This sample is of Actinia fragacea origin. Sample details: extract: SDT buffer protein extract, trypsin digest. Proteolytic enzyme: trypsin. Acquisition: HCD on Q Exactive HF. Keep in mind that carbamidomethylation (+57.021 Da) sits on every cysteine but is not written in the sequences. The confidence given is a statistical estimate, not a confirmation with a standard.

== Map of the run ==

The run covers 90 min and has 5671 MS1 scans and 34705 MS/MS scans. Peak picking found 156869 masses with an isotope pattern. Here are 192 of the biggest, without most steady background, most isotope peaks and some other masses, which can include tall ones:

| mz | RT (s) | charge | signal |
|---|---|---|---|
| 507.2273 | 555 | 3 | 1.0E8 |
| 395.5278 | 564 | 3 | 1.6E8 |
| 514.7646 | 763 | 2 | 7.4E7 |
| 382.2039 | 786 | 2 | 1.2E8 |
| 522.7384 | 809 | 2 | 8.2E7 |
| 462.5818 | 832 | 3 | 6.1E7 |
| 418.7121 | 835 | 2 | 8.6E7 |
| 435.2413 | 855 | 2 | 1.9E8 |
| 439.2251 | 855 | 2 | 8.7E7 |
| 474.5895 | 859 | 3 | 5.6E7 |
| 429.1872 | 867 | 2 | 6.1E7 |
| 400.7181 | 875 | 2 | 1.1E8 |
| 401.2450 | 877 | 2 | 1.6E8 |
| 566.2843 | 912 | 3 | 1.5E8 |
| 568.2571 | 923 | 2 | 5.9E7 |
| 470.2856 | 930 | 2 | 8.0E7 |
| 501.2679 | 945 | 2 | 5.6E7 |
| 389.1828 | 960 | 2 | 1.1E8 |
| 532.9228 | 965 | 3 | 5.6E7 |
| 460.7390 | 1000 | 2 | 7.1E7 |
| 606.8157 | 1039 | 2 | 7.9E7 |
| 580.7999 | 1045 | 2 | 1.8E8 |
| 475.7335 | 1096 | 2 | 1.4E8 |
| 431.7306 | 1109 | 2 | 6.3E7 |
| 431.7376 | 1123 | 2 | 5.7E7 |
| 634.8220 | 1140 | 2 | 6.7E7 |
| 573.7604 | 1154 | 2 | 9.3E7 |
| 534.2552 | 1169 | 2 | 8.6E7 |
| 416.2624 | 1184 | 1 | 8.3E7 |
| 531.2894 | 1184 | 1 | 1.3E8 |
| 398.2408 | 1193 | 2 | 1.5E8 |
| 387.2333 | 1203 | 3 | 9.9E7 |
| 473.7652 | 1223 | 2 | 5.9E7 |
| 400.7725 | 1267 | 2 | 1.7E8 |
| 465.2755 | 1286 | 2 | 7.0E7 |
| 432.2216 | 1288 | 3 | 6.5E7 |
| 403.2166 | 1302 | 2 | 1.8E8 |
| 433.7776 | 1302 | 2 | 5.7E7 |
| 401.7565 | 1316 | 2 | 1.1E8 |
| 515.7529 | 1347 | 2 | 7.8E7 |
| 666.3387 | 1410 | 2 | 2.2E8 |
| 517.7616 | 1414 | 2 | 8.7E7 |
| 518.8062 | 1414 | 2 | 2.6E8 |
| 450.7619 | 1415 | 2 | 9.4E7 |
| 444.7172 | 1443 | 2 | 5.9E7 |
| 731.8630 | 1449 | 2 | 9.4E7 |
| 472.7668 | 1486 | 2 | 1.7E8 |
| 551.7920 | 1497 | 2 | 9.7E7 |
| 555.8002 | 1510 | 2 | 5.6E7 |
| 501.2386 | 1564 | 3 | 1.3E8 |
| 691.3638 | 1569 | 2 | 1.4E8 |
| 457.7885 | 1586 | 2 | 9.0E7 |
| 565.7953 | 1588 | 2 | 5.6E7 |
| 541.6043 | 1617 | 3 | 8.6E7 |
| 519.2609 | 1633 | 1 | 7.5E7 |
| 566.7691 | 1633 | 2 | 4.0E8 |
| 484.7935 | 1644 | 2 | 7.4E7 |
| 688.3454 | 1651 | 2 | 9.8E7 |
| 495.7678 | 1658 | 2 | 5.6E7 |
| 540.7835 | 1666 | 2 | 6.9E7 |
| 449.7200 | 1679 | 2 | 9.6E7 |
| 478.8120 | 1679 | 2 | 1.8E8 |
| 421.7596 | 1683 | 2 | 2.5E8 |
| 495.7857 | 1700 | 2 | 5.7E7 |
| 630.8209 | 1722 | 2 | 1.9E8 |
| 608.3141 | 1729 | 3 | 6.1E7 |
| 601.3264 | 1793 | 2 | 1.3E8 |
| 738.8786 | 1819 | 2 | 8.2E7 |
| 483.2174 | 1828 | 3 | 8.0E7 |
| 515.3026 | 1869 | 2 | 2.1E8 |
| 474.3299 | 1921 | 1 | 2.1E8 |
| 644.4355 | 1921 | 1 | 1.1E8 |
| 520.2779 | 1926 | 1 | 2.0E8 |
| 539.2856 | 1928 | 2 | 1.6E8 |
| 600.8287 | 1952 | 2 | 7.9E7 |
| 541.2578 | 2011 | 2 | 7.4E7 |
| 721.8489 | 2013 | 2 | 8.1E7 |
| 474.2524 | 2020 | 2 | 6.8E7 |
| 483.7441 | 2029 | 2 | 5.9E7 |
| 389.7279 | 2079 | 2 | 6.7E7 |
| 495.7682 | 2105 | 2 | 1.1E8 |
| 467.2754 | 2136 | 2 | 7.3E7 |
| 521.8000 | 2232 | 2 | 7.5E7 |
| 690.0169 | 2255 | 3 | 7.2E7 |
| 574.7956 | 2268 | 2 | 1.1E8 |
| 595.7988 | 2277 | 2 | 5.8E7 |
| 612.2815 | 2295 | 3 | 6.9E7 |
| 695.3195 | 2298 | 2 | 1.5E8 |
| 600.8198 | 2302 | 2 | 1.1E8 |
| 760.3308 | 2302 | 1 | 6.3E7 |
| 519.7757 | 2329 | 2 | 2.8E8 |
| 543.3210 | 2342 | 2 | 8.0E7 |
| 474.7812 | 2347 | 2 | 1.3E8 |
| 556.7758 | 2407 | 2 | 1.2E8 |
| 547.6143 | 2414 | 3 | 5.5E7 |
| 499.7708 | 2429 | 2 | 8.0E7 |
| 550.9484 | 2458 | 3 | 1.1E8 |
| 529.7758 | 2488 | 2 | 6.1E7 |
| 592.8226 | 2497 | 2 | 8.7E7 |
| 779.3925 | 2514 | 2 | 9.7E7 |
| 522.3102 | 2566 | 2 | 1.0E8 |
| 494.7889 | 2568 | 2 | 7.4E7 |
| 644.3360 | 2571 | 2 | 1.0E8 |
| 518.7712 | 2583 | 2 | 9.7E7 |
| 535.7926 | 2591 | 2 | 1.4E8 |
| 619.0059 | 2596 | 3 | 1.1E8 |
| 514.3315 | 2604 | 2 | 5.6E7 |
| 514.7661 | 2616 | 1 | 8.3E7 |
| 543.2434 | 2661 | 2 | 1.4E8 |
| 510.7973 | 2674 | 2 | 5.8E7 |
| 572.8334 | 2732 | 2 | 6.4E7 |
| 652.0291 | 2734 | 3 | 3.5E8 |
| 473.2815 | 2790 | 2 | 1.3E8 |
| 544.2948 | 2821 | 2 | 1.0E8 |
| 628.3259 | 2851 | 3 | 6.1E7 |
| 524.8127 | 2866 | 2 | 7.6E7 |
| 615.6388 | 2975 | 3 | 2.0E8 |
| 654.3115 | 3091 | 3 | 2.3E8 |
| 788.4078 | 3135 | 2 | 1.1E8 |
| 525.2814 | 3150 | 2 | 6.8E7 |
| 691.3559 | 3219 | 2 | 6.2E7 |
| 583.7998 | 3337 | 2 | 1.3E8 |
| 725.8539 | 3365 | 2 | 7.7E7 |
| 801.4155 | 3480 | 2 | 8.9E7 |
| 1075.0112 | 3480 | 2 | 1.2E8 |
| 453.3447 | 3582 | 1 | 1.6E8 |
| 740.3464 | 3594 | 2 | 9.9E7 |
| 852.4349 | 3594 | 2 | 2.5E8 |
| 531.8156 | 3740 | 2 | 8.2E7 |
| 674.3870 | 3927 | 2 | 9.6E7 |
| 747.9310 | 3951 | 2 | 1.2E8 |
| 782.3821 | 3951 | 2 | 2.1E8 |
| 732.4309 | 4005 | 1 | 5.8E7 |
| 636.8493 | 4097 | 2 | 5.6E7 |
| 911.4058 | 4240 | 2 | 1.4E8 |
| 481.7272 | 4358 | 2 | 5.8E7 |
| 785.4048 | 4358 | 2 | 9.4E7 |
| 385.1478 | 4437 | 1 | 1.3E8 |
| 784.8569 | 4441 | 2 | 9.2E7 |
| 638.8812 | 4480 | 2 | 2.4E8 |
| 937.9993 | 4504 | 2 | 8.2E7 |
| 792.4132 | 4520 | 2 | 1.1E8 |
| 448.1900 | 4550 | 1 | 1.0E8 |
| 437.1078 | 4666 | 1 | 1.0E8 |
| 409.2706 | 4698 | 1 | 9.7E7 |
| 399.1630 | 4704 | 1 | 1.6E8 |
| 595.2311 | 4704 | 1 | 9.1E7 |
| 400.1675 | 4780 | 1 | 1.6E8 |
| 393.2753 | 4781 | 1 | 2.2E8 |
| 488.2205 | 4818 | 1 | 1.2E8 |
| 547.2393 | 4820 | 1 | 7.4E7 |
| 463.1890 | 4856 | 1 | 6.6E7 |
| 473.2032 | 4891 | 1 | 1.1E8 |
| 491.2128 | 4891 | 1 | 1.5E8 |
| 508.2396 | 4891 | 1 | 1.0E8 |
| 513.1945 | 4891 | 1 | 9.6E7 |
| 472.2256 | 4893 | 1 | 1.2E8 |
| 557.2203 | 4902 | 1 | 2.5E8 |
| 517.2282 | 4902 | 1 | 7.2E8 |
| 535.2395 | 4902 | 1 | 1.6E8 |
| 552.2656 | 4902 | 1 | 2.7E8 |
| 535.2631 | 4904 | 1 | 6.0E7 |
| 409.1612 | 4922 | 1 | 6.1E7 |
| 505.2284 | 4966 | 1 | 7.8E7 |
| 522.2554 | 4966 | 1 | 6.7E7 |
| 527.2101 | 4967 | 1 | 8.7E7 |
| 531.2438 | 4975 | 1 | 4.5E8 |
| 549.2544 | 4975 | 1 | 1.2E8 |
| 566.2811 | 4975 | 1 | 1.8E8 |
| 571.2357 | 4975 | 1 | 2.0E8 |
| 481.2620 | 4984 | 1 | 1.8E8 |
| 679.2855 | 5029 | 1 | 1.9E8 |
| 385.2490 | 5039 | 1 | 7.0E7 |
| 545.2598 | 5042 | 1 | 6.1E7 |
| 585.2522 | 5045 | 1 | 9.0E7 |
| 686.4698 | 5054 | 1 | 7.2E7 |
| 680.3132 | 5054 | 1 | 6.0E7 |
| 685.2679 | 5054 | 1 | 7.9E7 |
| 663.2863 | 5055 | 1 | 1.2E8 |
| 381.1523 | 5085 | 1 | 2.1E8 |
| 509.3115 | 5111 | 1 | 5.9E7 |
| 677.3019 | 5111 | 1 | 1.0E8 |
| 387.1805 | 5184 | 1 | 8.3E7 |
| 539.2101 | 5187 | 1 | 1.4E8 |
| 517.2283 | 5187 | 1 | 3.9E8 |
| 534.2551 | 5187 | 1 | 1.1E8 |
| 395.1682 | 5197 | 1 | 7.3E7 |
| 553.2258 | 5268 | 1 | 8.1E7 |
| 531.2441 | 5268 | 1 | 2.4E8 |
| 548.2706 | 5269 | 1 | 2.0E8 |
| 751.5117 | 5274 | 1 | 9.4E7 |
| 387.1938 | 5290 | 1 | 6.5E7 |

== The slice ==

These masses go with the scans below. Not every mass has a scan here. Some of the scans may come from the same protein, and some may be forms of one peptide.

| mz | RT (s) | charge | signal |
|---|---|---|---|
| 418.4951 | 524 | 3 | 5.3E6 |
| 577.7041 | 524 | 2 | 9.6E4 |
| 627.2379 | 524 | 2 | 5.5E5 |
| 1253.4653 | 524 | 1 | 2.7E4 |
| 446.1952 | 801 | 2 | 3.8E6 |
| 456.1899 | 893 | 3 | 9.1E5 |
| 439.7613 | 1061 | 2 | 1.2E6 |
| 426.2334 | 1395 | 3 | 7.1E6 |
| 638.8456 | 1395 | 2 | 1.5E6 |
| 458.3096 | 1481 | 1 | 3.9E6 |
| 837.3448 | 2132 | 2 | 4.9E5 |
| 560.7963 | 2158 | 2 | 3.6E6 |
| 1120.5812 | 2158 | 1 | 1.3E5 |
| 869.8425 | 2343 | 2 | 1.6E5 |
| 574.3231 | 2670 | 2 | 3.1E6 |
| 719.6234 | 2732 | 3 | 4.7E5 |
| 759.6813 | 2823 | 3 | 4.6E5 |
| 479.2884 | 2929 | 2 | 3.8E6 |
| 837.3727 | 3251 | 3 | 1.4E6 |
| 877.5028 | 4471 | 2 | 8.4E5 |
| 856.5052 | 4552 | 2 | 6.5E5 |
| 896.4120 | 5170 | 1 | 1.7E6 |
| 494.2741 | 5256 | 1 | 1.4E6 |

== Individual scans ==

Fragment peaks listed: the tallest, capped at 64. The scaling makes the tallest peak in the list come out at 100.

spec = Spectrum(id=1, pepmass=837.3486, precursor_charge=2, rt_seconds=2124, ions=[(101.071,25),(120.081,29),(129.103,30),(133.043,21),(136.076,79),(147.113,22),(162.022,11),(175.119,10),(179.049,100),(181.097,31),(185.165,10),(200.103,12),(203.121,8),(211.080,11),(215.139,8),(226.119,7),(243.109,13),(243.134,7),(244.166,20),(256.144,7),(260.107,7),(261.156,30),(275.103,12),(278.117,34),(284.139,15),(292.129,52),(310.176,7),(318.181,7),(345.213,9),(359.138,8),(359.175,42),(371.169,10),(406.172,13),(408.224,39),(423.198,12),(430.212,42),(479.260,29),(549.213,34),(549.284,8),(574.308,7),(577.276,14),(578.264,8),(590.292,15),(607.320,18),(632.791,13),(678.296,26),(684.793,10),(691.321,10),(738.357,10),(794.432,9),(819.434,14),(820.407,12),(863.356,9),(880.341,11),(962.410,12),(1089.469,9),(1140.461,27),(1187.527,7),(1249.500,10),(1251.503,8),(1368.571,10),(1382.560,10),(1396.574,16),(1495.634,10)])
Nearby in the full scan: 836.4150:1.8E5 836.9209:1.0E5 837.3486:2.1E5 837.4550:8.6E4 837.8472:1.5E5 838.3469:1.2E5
Ions assigned: y1 (179.049), imm. Y (136.076), b2 (292.129), y2 (278.117), imm. F (120.081), y9 (1140.461), imm. Q (101.071), imm. C(cam) (133.043), b11 (1396.574), b3 (406.172), b2-17 (275.103), y7 (880.341), a11 (1368.571), b10 (1249.500), internal QNQ (371.169), y11 (1382.560), b12 (1495.634), b9 (1089.469), y2-18 (260.107)
Top hit: YQNQPYHGTCFVC (confidence 99%)
Source protein: Four and a half LIM domains protein 2-like (LOC116299766, A0A6P8IAU5, Actinia tenebrosa)

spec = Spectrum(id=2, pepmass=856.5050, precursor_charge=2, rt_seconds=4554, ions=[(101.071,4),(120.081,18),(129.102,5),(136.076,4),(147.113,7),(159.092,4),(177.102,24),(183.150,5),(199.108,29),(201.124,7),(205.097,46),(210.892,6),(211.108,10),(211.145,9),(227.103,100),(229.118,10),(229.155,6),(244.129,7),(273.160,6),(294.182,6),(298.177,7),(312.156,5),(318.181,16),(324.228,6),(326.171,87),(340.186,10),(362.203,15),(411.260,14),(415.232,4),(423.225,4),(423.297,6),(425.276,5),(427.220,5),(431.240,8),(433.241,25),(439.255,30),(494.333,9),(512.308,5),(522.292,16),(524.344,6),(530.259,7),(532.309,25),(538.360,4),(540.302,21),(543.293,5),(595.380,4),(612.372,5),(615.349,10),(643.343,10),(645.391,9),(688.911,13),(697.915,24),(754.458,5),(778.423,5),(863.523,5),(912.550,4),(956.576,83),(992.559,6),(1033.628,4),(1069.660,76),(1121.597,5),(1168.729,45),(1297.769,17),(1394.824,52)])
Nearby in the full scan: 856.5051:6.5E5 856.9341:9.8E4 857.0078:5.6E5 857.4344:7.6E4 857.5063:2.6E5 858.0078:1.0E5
Ions assigned: internal PE (227.103), internal PEV (326.171), y9 (956.576), y10 (1069.660), y13 (1394.824), b2 (205.097), y11 (1168.729), internal LPEV (439.255), internal TP (199.108), y5 (532.309), y4 (433.241), a2 (177.102), y13^2+ (697.915), internal PEVLT (540.302), imm. F (120.081), y12 (1297.769), b3 (318.181), y3 (362.203), internal VLTP (411.260), y13-18^2+ (688.911), a6 (615.349), internal LPE (340.186), b6 (643.343), internal EV (229.118), internal EV-18 (211.108), internal LP (211.145), internal PLIVA (494.333), y6 (645.391), y1 (147.113), internal EV-28 (201.124), internal PLI (324.228), internal PLIV (423.297), y14^2+ (754.458), y1-18 (129.102), internal LTPL (425.276), internal LP-28 (183.150), b4 (415.232), imm. Q (101.071)
Top hit: GFLPEVLTPLIVASQK (confidence 99%)
Source protein: Electron transfer flavoprotein subunit alpha (LOC116297087, A0A6P8HXJ6, Actinia tenebrosa)

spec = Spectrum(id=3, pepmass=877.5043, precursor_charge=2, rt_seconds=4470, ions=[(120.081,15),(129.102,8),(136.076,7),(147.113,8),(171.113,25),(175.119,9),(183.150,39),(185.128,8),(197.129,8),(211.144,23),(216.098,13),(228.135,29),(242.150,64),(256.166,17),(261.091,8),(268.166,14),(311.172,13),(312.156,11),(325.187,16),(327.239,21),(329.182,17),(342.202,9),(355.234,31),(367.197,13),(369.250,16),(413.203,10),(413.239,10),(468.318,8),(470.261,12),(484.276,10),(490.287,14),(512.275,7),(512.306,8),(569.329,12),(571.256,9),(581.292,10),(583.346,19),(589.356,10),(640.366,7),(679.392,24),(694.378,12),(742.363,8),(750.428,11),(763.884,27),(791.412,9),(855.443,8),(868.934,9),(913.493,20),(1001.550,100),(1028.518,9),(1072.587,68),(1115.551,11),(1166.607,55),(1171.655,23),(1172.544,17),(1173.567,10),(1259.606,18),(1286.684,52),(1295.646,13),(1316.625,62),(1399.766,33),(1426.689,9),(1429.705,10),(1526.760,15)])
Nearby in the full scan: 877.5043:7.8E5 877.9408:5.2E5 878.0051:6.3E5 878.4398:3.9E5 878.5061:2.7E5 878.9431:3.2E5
Ions assigned: y9 (1001.550), y10 (1072.587), b3 (242.150), y12 (1286.684), y13 (1399.766), b4 (355.234), b2 (171.113), y11 (1171.655), a4 (327.239), b6 (583.346), internal AAL (256.166), internal AALL (369.250), internal VAP (268.166), y4 (490.287), internal ALLD (413.239), internal PLSD (413.203), y5 (589.356), internal LLD (342.202), y7 (791.412), b5 (468.318), y1-18 (129.102), y1 (147.113), internal PLSDV (512.275)
Top hit: VAALLDVAPLSDVTEIK (confidence 99%)
Source protein: Electron transfer flavoprotein subunit alpha (LOC116297087, A0A6P8HXJ6, Actinia tenebrosa)

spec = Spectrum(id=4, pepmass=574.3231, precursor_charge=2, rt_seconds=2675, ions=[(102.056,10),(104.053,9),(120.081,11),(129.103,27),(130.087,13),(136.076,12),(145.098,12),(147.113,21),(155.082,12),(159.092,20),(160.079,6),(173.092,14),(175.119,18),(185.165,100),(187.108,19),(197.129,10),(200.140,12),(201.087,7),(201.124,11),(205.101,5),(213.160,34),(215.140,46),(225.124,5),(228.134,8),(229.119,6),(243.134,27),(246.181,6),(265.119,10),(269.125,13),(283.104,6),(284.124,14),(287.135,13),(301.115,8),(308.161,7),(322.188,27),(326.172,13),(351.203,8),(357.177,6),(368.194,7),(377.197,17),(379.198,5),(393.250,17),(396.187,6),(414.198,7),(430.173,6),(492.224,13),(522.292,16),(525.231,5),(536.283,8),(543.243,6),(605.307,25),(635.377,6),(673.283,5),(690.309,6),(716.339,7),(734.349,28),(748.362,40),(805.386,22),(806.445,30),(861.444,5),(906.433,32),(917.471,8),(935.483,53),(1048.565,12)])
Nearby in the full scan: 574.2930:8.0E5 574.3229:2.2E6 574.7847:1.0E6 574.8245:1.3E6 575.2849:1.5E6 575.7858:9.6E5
Ions assigned: a2 (185.165), y8 (935.483), b2 (213.160), y7 (806.445), y1-18 (129.103), y1 (147.113), y3 (393.250), y4 (522.292), y1-17 (130.087), y9 (1048.565), imm. F (120.081), imm. E (102.056), y8-18 (917.471), internal EGN (301.115), internal LEGN (414.198), internal EGN-18 (283.104), y2 (246.181), y5 (635.377), internal NIE (357.177)
Top hit: VLEGNIEFVK (confidence 99%)
Source protein: Four and a half LIM domains protein 2-like (LOC116299766, A0A6P8IAU5, Actinia tenebrosa)

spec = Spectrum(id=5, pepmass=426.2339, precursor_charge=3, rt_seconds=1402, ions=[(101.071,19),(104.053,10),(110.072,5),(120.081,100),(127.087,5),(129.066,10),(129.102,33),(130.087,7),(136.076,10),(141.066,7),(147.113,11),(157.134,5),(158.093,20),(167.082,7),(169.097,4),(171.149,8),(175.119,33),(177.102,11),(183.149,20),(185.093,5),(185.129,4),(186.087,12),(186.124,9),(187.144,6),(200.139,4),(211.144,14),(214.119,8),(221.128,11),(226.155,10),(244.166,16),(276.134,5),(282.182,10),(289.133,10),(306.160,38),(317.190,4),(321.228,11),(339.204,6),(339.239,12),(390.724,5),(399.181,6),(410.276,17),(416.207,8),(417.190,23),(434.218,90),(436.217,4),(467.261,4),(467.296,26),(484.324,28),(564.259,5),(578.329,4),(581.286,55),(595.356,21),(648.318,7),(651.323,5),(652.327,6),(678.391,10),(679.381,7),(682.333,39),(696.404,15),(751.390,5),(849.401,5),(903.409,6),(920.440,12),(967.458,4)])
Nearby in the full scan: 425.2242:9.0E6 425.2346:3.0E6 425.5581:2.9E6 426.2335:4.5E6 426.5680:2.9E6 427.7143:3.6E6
Ions assigned: imm. F (120.081), y3 (434.218), y4 (581.286), y5 (682.333), y2 (306.160), y1 (175.119), b5 (467.296), y3-17 (417.190), b6 (595.356), y1-17 (158.093), internal PL-28 (183.149), imm. Q (101.071), b4 (410.276), b7 (696.404), internal PL (211.144), b3 (339.239), y8-18 (920.440), internal GQ (186.087), b3-18 (321.228), b2 (226.155), y2-17 (289.133), internal PLA (282.182), b7-18 (678.391), internal AG (129.066), imm. M (104.053), y3-18 (416.207), b7-17 (679.381), internal PLAG (339.204), y7-18 (849.401), y4-17 (564.259), internal FQ (276.134), internal LA-28 (157.134), internal PLAGQ (467.261), b6-17 (578.329), internal LA (185.129)
Top hit: KPLAGQTFQMR (confidence 99%)
Source protein: Four and a half LIM domains protein 2-like (LOC116299766, A0A6P8IAU5, Actinia tenebrosa)

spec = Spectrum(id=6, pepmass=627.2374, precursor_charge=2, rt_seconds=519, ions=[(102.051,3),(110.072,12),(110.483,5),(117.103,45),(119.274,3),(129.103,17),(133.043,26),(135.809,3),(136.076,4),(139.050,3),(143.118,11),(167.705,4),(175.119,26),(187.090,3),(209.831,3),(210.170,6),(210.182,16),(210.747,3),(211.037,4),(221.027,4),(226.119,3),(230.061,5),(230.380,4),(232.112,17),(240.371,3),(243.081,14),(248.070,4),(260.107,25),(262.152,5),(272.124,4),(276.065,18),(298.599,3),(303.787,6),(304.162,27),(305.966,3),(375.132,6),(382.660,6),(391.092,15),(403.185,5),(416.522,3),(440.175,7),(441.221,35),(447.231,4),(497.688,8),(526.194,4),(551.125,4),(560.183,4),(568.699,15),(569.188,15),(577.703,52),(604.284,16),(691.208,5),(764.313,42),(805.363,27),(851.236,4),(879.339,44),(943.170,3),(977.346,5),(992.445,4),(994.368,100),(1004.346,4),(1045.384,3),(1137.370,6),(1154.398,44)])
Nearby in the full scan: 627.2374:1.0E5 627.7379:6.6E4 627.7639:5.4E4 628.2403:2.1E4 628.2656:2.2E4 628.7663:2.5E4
Ions assigned: y7 (994.368), y8^2+ (577.703), y6 (879.339), y8 (1154.398), y5 (764.313), y3 (441.221), y2 (304.162), y1 (175.119), imm. C(cam) (133.043), b2 (260.107), internal CD (276.065), a2 (232.112), y4 (604.284), internal CDD (391.092), y8-18^2+ (568.699), y8-17^2+ (569.188), imm. H (110.072), y7^2+ (497.688), y6^2+ (440.175), y5^2+ (382.660), y8-17 (1137.370), b3 (375.132), y7-17 (977.346), internal CDDC (551.125), imm. Y (136.076), internal CD-28 (248.070)
Top hit: VCDDCYHER (confidence 99%)
Source protein: Four and a half LIM domains protein 2-like (LOC116299766, A0A6P8IAU5, Actinia tenebrosa)

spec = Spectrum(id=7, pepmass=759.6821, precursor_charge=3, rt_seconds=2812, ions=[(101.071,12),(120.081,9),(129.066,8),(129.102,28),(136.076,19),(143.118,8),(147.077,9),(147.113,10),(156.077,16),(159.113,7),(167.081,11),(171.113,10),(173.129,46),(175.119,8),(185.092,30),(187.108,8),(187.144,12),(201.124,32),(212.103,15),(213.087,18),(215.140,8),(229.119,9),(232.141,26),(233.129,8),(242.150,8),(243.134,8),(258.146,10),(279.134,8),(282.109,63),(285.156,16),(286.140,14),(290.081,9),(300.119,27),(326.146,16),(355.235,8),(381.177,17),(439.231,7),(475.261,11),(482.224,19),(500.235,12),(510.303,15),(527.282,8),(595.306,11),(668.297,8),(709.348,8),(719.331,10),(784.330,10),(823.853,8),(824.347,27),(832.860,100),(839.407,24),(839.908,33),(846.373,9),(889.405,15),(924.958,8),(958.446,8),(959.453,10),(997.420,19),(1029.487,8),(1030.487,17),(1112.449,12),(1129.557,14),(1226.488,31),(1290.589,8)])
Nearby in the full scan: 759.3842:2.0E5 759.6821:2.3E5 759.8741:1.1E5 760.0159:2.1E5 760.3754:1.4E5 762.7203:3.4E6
Ions assigned: y14^2+ (832.860), b3-18 (282.109), internal VT-28 (173.129), internal VT (201.124), y10 (1226.488), a2 (185.092), y14-17^2+ (824.347), b3 (300.119), y2 (232.141), imm. Y (136.076), y8 (997.420), b5-18 (482.224), b2 (213.087), b4-18 (381.177), internal PNN (326.146), internal PN (212.103), y15^2+ (889.405), internal TL-28 (187.144), y9 (1112.449), b5 (500.235), y4 (475.261), b6-18 (595.306), y6 (719.331), y13^2+ (784.330), internal TL (215.140), y1 (175.119), internal SV (187.108), internal PNNLND (668.297), y14-18^2+ (823.853), internal SV-28 (159.113), internal LPNN (439.231)
Top hit: DPSVTLPNNLNDYDEDKDGR (confidence 99%)
Source protein: Uncharacterized protein LOC116306956 (LOC116306956, A0A6P8J6W2, Actinia tenebrosa)

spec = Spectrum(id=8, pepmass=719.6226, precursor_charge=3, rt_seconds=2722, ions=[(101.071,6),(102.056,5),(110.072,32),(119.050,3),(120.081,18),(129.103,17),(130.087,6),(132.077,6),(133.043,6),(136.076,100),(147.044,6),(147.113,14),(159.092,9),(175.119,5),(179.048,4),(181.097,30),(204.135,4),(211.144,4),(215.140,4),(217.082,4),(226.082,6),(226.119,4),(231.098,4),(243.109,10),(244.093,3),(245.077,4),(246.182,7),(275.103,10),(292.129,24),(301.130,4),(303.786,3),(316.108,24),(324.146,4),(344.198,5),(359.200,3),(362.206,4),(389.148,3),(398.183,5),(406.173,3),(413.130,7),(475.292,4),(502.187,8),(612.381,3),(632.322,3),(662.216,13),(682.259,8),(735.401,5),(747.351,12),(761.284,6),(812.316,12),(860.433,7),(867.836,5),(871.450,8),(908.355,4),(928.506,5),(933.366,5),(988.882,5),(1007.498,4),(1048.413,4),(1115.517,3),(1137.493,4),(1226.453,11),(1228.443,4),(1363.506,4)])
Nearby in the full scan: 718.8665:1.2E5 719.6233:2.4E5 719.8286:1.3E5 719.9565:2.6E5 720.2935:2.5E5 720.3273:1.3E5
Compared with scan 1, this peptide measures about 483.16 Da heavier. Recurring here: scan 1's b2, b3 and y1. Shifted by that mass: that scan's y2 to 761.284 (y5 here), y7 to 1363.506 (y10 here).
Ions assigned: imm. Y (136.076), imm. H (110.072), y2 (316.108), b2 (292.129), imm. F (120.081), y4 (662.216), y12^2+ (812.316), y9 (1226.453), b2-17 (275.103), internal QN (243.109), imm. W (159.092), y3 (502.187), y10^2+ (682.259), imm. Q (101.071), imm. C(cam) (133.043), y5 (761.284), y13-17^2+ (867.836), y14^2+ (933.366), y15-17^2+ (988.882), internal PYH (398.183), y1 (179.048), internal WH (324.146), y10 (1363.506), y6 (908.355), internal YH (301.130), internal QP (226.119), b3 (406.173), b3-17 (389.148)
Top hit: YQNQPYHGTCFVCWHC (confidence 99%)
Source protein: Four and a half LIM domains protein 2-like (LOC116299766, A0A6P8IAU5, Actinia tenebrosa)

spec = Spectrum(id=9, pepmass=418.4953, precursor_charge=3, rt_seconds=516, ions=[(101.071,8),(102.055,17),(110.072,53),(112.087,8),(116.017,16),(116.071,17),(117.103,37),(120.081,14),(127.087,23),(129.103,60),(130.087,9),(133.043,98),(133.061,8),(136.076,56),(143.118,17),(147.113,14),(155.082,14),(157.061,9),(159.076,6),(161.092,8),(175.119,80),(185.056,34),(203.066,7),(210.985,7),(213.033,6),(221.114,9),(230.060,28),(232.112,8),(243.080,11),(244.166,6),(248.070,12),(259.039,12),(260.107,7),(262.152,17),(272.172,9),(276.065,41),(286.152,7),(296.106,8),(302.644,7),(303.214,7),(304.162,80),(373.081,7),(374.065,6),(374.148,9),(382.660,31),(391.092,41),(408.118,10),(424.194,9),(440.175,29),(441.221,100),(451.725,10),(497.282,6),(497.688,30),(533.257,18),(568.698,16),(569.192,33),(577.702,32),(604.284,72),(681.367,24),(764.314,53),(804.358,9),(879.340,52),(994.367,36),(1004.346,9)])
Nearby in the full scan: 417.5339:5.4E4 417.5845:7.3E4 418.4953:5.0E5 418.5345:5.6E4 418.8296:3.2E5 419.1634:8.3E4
The same neutral mass as scan 6, in a different charge state and at about the same time. Shared peaks include that scan's y4, y5, y5^2+, y6, y6^2+, y7, y7^2+ and y8^2+.
Ions assigned: y3 (441.221), imm. C(cam) (133.043), y2 (304.162), y1 (175.119), y4 (604.284), imm. Y (136.076), y5 (764.314), imm. H (110.072), y6 (879.340), internal CD (276.065), internal CDD (391.092), y7 (994.367), y8-17^2+ (569.192), y8^2+ (577.702), y5^2+ (382.660), y7^2+ (497.688), y6^2+ (440.175), imm. E (102.055), y8-18^2+ (568.698), internal CD-28 (248.070), y5-17^2+ (374.148), y3^2+ (221.114), y3-17 (424.194), imm. R-17 (112.087), a2 (232.112), b2 (260.107), y4^2+ (302.644), y2-18 (286.152)
Top hit: VCDDCYHER (confidence 99%)
Source protein: Four and a half LIM domains protein 2-like (LOC116299766, A0A6P8IAU5, Actinia tenebrosa)

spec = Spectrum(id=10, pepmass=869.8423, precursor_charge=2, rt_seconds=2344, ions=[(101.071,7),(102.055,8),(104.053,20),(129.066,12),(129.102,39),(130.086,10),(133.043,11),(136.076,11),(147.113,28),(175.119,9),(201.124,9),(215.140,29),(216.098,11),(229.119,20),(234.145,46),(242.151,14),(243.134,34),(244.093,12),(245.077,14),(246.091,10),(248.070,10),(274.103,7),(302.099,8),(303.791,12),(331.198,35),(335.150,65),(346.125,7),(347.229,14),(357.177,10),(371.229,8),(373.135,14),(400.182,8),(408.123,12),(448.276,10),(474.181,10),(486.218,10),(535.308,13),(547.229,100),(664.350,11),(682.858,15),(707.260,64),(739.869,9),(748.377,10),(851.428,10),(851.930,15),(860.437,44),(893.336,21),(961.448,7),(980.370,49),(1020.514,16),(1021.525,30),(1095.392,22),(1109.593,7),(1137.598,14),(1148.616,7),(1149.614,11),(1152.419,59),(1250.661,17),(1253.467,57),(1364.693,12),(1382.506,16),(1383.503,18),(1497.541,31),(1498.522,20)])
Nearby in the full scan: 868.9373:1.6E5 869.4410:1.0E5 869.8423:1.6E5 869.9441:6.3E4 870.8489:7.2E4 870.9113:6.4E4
Ions assigned: y4 (547.229), y2 (335.150), y5 (707.260), y9 (1152.419), y10 (1253.467), y7 (980.370), y12 (1497.541), y8 (1095.392), y6 (893.336), internal ID (229.119), y11 isotope (1383.503), y11 (1382.506), b3 (242.151), internal DE (245.077), b2 (129.066), imm. C(cam) (133.043), b4 (357.177), b5 (486.218), y1 (175.119), internal ID-28 (201.124), imm. E (102.055), a2 (101.071), internal DET (346.125), internal TGD (274.103)
Top hit: GAIDETGDSWCPDCR (confidence 99%)
Source protein: Thioredoxin domain-containing protein 17 (LOC116288937, A0A6P8H8U9, Actinia tenebrosa)

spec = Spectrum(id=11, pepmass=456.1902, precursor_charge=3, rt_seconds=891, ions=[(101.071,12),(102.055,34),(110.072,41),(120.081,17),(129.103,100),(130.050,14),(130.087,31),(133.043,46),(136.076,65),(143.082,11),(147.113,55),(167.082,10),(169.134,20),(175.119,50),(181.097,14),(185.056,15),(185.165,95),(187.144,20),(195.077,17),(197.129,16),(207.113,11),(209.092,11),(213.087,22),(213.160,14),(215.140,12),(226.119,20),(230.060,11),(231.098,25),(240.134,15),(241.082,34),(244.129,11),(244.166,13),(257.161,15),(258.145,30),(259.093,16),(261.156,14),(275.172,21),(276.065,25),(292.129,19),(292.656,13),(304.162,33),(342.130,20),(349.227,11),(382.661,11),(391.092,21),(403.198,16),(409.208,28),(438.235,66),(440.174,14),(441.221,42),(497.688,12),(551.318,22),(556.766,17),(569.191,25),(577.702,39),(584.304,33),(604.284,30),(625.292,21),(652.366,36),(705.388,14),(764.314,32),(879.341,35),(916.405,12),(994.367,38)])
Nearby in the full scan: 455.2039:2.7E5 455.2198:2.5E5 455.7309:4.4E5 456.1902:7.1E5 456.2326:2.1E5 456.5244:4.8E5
Against scan 9, the neutral mass is about 113.08 Da heavier. Recurring here: that scan's y4, y5, y5^2+, y6, y6^2+, y7, y7^2+ and y8^2+.
Ions assigned: a2 (185.165), imm. Y (136.076), y1 (175.119), imm. C(cam) (133.043), y3 (441.221), imm. H (110.072), y8^2+ (577.702), y7 (994.367), y6 (879.341), imm. E (102.055), y2 (304.162), y5 (764.314), y4 (604.284), y8-17^2+ (569.191), internal CDD (391.092), b2 (213.160), y6^2+ (440.174), y7^2+ (497.688), y5^2+ (382.661)
Top hit: LVCDDCYHER (confidence 99%)
Source protein: Four and a half LIM domains protein 2-like (LOC116299766, A0A6P8IAU5, Actinia tenebrosa)

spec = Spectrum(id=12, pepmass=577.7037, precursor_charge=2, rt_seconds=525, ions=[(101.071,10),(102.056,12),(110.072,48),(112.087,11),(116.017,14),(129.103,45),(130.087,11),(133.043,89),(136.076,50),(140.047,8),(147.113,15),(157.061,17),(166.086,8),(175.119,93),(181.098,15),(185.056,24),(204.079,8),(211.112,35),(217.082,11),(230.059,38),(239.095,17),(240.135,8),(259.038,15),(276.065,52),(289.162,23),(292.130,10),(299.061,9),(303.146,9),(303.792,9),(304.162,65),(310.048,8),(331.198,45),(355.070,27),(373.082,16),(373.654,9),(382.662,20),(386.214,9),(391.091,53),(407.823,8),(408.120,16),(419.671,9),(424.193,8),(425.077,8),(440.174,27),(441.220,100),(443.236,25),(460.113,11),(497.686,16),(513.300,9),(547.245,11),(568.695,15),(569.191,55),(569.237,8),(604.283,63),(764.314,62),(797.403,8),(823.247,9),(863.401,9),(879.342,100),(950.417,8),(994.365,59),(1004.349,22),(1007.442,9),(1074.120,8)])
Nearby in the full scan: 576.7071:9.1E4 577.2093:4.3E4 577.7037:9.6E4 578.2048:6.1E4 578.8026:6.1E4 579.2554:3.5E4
Against scan 6, this peptide measures about 99.07 Da lighter. The two peak together, so the shorter may have broken off the longer in the ion source. The peaks in common include scan 6's y3, y4, y5, y5^2+, y6, y6^2+, y7 and y7^2+. Moved by the same mass: scan 6's b3 to 276.065 (b2 here).
Ions assigned: y6 (879.342), y3 (441.220), y1 (175.119), a1 (133.043), y2 (304.162), y4 (604.283), y5 (764.314), y7 (994.365), prec-17^2+ (569.191), b3 (391.091), b2 (276.065), imm. Y (136.076), imm. H (110.072), y6^2+ (440.174), y5^2+ (382.662), y7^2+ (497.686), b3-18 (373.082), prec-18^2+ (568.695), imm. E (102.056), imm. R-17 (112.087), y5-18^2+ (373.654), y3-17 (424.193)
Top hit: CDDCYHER (confidence 99%)
Source protein: Four and a half LIM domains protein 2-like (LOC116299766, A0A6P8IAU5, Actinia tenebrosa)

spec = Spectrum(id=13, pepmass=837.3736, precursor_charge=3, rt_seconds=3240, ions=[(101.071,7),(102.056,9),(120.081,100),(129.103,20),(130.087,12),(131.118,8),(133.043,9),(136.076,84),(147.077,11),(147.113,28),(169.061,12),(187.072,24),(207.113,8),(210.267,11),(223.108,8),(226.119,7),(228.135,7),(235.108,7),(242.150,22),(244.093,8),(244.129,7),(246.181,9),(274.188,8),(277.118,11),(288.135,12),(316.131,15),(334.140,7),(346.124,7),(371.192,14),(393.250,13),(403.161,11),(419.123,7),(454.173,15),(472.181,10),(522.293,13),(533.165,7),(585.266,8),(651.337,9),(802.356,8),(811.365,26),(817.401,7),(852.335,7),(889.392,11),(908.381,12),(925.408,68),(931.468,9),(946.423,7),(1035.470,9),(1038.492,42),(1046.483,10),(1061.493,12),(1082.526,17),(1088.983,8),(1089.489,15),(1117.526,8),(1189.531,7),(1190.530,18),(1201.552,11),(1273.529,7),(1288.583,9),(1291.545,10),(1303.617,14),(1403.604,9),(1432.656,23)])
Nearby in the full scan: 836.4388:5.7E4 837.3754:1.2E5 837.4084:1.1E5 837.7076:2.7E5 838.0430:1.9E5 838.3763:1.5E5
Ions assigned: imm. F (120.081), imm. Y (136.076), y7 (925.408), y8 (1038.492), y1 (147.113), y6 (811.365), y1-18 (129.103), y4 (522.293), y3 (393.250), y1-17 (130.087), y7-17 (908.381), internal EF (277.118), y9 (1201.552), y5 (651.337), y10 (1288.583), imm. C(cam) (133.043), y2 (246.181), imm. E (102.056), y11 (1403.604), internal FS-28 (207.113), internal NCEE (533.165), internal CEE (419.123), internal DK (244.129), internal FS (235.108), internal LN (228.135)
Top hit: KGFSSMDKDQ[Ammonia-loss]DSYLNCEEFVK (confidence 45%) or something else (confidence 55%)
Source protein: Uncharacterized protein LOC116306956 (LOC116306956, A0A6P8J6W2, Actinia tenebrosa), if the peptide is right

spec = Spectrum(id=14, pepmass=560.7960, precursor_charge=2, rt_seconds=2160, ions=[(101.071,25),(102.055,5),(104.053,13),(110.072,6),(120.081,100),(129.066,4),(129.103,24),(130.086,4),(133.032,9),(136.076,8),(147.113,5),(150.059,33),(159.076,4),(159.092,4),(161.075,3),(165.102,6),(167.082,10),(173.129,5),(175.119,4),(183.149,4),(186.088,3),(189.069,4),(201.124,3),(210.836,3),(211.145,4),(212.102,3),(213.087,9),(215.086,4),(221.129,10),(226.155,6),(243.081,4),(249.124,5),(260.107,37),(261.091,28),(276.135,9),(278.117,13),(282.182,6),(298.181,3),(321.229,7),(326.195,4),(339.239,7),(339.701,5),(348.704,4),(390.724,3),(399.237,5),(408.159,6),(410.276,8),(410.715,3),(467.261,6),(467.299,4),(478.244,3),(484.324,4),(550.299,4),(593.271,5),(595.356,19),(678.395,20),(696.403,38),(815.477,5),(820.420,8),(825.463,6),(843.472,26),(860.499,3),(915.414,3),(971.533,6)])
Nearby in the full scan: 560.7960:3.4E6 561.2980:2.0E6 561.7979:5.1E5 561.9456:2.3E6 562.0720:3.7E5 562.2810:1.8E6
Relative to scan 5, this peptide measures about 156.10 Da lighter. Recurring here: that scan's b2, b3, b4, b5, b6 and b7. Shifted by that mass: scan 5's y2 to 150.059 (y1 here), y3 to 278.117 (y2 here).
Ions assigned: imm. F (120.081), b7 (696.403), y2-18 (260.107), y1 (150.059), y2-17 (261.091), b8 (843.472), imm. Q (101.071), b7-18 (678.395), b6 (595.356), imm. M (104.053), y2 (278.117), internal TF-28 (221.129), internal FQ (276.135), b4 (410.276), b3-18 (321.229), b3 (339.239), b9 (971.533), b2 (226.155), internal PLAGQ (467.261), b8-18 (825.463), internal PLA (282.182), y3-17 (408.159), internal TF (249.124), b7-18^2+ (339.701), a8 (815.477), internal PL (211.145), internal PL-28 (183.149), b5 (467.299), internal AG (129.066), b7^2+ (348.704), b6^2+ (298.181), internal GQ (186.088)
Top hit: KPLAGQTFQM (confidence 99%)
Source protein: Four and a half LIM domains protein 2-like (LOC116299766, A0A6P8IAU5, Actinia tenebrosa)

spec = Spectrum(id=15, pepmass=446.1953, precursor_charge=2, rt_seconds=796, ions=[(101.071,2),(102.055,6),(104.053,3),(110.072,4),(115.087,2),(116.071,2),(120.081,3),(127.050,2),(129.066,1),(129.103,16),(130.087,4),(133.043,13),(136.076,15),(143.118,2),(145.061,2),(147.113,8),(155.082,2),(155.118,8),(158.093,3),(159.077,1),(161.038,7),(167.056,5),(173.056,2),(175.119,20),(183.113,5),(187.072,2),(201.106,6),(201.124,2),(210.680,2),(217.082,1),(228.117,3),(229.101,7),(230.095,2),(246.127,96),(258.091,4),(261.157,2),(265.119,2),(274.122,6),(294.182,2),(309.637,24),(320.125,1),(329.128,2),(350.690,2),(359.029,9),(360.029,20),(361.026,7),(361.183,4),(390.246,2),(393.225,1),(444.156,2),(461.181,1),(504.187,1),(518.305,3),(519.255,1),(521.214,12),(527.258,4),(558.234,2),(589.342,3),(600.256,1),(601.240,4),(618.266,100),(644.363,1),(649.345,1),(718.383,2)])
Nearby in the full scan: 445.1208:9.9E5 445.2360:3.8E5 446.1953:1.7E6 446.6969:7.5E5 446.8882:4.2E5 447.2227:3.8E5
Ions assigned: y5 (618.266), a2 (246.127), y5^2+ (309.637), y1 (175.119), a1 (133.043), y4 (521.214), b2 (274.122), y5-17 (601.240), y3 (361.183), internal PC (258.091), y1-17 (158.093), internal PC-28 (230.095), internal PCA (329.128), internal PCAD (444.156), internal AD (187.072), y4-17 (504.187), internal AD-28 (159.077), y5-18 (600.256)
Top hit: CIPCADR (confidence 95%)
Source protein: Four and a half LIM domains protein 2-like (LOC116299766, A0A6P8IAU5, Actinia tenebrosa)

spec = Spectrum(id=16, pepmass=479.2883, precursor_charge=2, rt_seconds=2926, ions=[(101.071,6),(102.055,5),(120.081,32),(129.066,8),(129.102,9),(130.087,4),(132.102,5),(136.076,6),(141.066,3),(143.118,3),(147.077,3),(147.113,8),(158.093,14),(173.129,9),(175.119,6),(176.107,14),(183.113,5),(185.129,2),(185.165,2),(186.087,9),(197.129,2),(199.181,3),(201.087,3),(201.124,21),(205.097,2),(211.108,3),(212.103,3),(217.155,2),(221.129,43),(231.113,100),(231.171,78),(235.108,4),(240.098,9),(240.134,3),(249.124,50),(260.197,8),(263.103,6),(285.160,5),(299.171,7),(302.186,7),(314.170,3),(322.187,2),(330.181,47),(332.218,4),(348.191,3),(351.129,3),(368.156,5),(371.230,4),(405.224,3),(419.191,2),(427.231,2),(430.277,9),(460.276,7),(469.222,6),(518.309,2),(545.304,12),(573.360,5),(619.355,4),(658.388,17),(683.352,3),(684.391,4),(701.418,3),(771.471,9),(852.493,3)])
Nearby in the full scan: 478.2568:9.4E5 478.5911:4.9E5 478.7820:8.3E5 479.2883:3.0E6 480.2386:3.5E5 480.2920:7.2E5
Ions assigned: y6 (658.388), a2 (158.093), y5 (545.304), y4 (430.277), y7 (771.471), b2 (186.087), b3 (299.171), y1 (175.119)
Top hit: NALIDALAR at M+1 (confidence 55%) or something else (confidence 45%)
Source protein: Tripeptidyl-peptidase 2 (LOC116291795, A0A6P8HGB2, Actinia tenebrosa), if the peptide is right

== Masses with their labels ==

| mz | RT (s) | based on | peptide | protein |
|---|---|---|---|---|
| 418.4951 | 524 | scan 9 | VCDDCYHER | Four and a half LIM domains protein 2-like (A0A6P8IAU5) |
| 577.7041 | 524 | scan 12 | CDDCYHER | Four and a half LIM domains protein 2-like (A0A6P8IAU5) |
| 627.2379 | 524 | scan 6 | VCDDCYHER | Four and a half LIM domains protein 2-like (A0A6P8IAU5) |
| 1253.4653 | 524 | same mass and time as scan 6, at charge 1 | VCDDCYHER | Four and a half LIM domains protein 2-like (A0A6P8IAU5) |
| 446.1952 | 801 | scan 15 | CIPCADR | Four and a half LIM domains protein 2-like (A0A6P8IAU5) |
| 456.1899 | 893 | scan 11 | LVCDDCYHER | Four and a half LIM domains protein 2-like (A0A6P8IAU5) |
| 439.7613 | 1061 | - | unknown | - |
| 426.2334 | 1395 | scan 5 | KPLAGQTFQMR | Four and a half LIM domains protein 2-like (A0A6P8IAU5) |
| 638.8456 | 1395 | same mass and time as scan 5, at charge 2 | KPLAGQTFQMR | Four and a half LIM domains protein 2-like (A0A6P8IAU5) |
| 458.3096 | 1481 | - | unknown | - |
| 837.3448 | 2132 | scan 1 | YQNQPYHGTCFVC | Four and a half LIM domains protein 2-like (A0A6P8IAU5) |
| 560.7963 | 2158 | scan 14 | KPLAGQTFQM | Four and a half LIM domains protein 2-like (A0A6P8IAU5) |
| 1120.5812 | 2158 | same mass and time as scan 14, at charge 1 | KPLAGQTFQM | Four and a half LIM domains protein 2-like (A0A6P8IAU5) |
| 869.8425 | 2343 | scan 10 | GAIDETGDSWCPDCR | Thioredoxin domain-containing protein 17 (A0A6P8H8U9) |
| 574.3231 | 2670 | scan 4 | VLEGNIEFVK | Four and a half LIM domains protein 2-like (A0A6P8IAU5) |
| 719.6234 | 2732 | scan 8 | YQNQPYHGTCFVCWHC | Four and a half LIM domains protein 2-like (A0A6P8IAU5) |
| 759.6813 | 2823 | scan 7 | DPSVTLPNNLNDYDEDKDGR | Uncharacterized protein LOC116306956 (A0A6P8J6W2) |
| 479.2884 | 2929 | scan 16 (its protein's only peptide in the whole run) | NALIDALAR at M+1 (uncertain) | Tripeptidyl-peptidase 2 (A0A6P8HGB2), if the peptide is right (rests on one peptide) |
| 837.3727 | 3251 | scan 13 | KGFSSMDKDQ[Ammonia-loss]DSYLNCEEFVK (only a guess) | Uncharacterized protein LOC116306956 (A0A6P8J6W2), if the peptide is right |
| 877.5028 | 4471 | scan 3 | VAALLDVAPLSDVTEIK | Electron transfer flavoprotein subunit alpha (A0A6P8HXJ6) |
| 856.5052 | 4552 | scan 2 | GFLPEVLTPLIVASQK | Electron transfer flavoprotein subunit alpha (A0A6P8HXJ6) |
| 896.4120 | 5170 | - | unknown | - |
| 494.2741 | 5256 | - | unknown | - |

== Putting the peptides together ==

- Scans 1, 4, 5, 6, 8, 9, 11, 12, 14 and 15: 9 peptides of Four and a half LIM domains protein 2-like (LOC116299766, A0A6P8IAU5, Actinia tenebrosa). These scans cover residues 19-34, 36-46, 111-120, 131-140 and 174-180 of its 180 residues.
- Scans 2 and 3: 2 peptides of Electron transfer flavoprotein subunit alpha (LOC116297087, A0A6P8HXJ6, Actinia tenebrosa). These scans cover residues 94-109 and 131-147 of its 339 residues.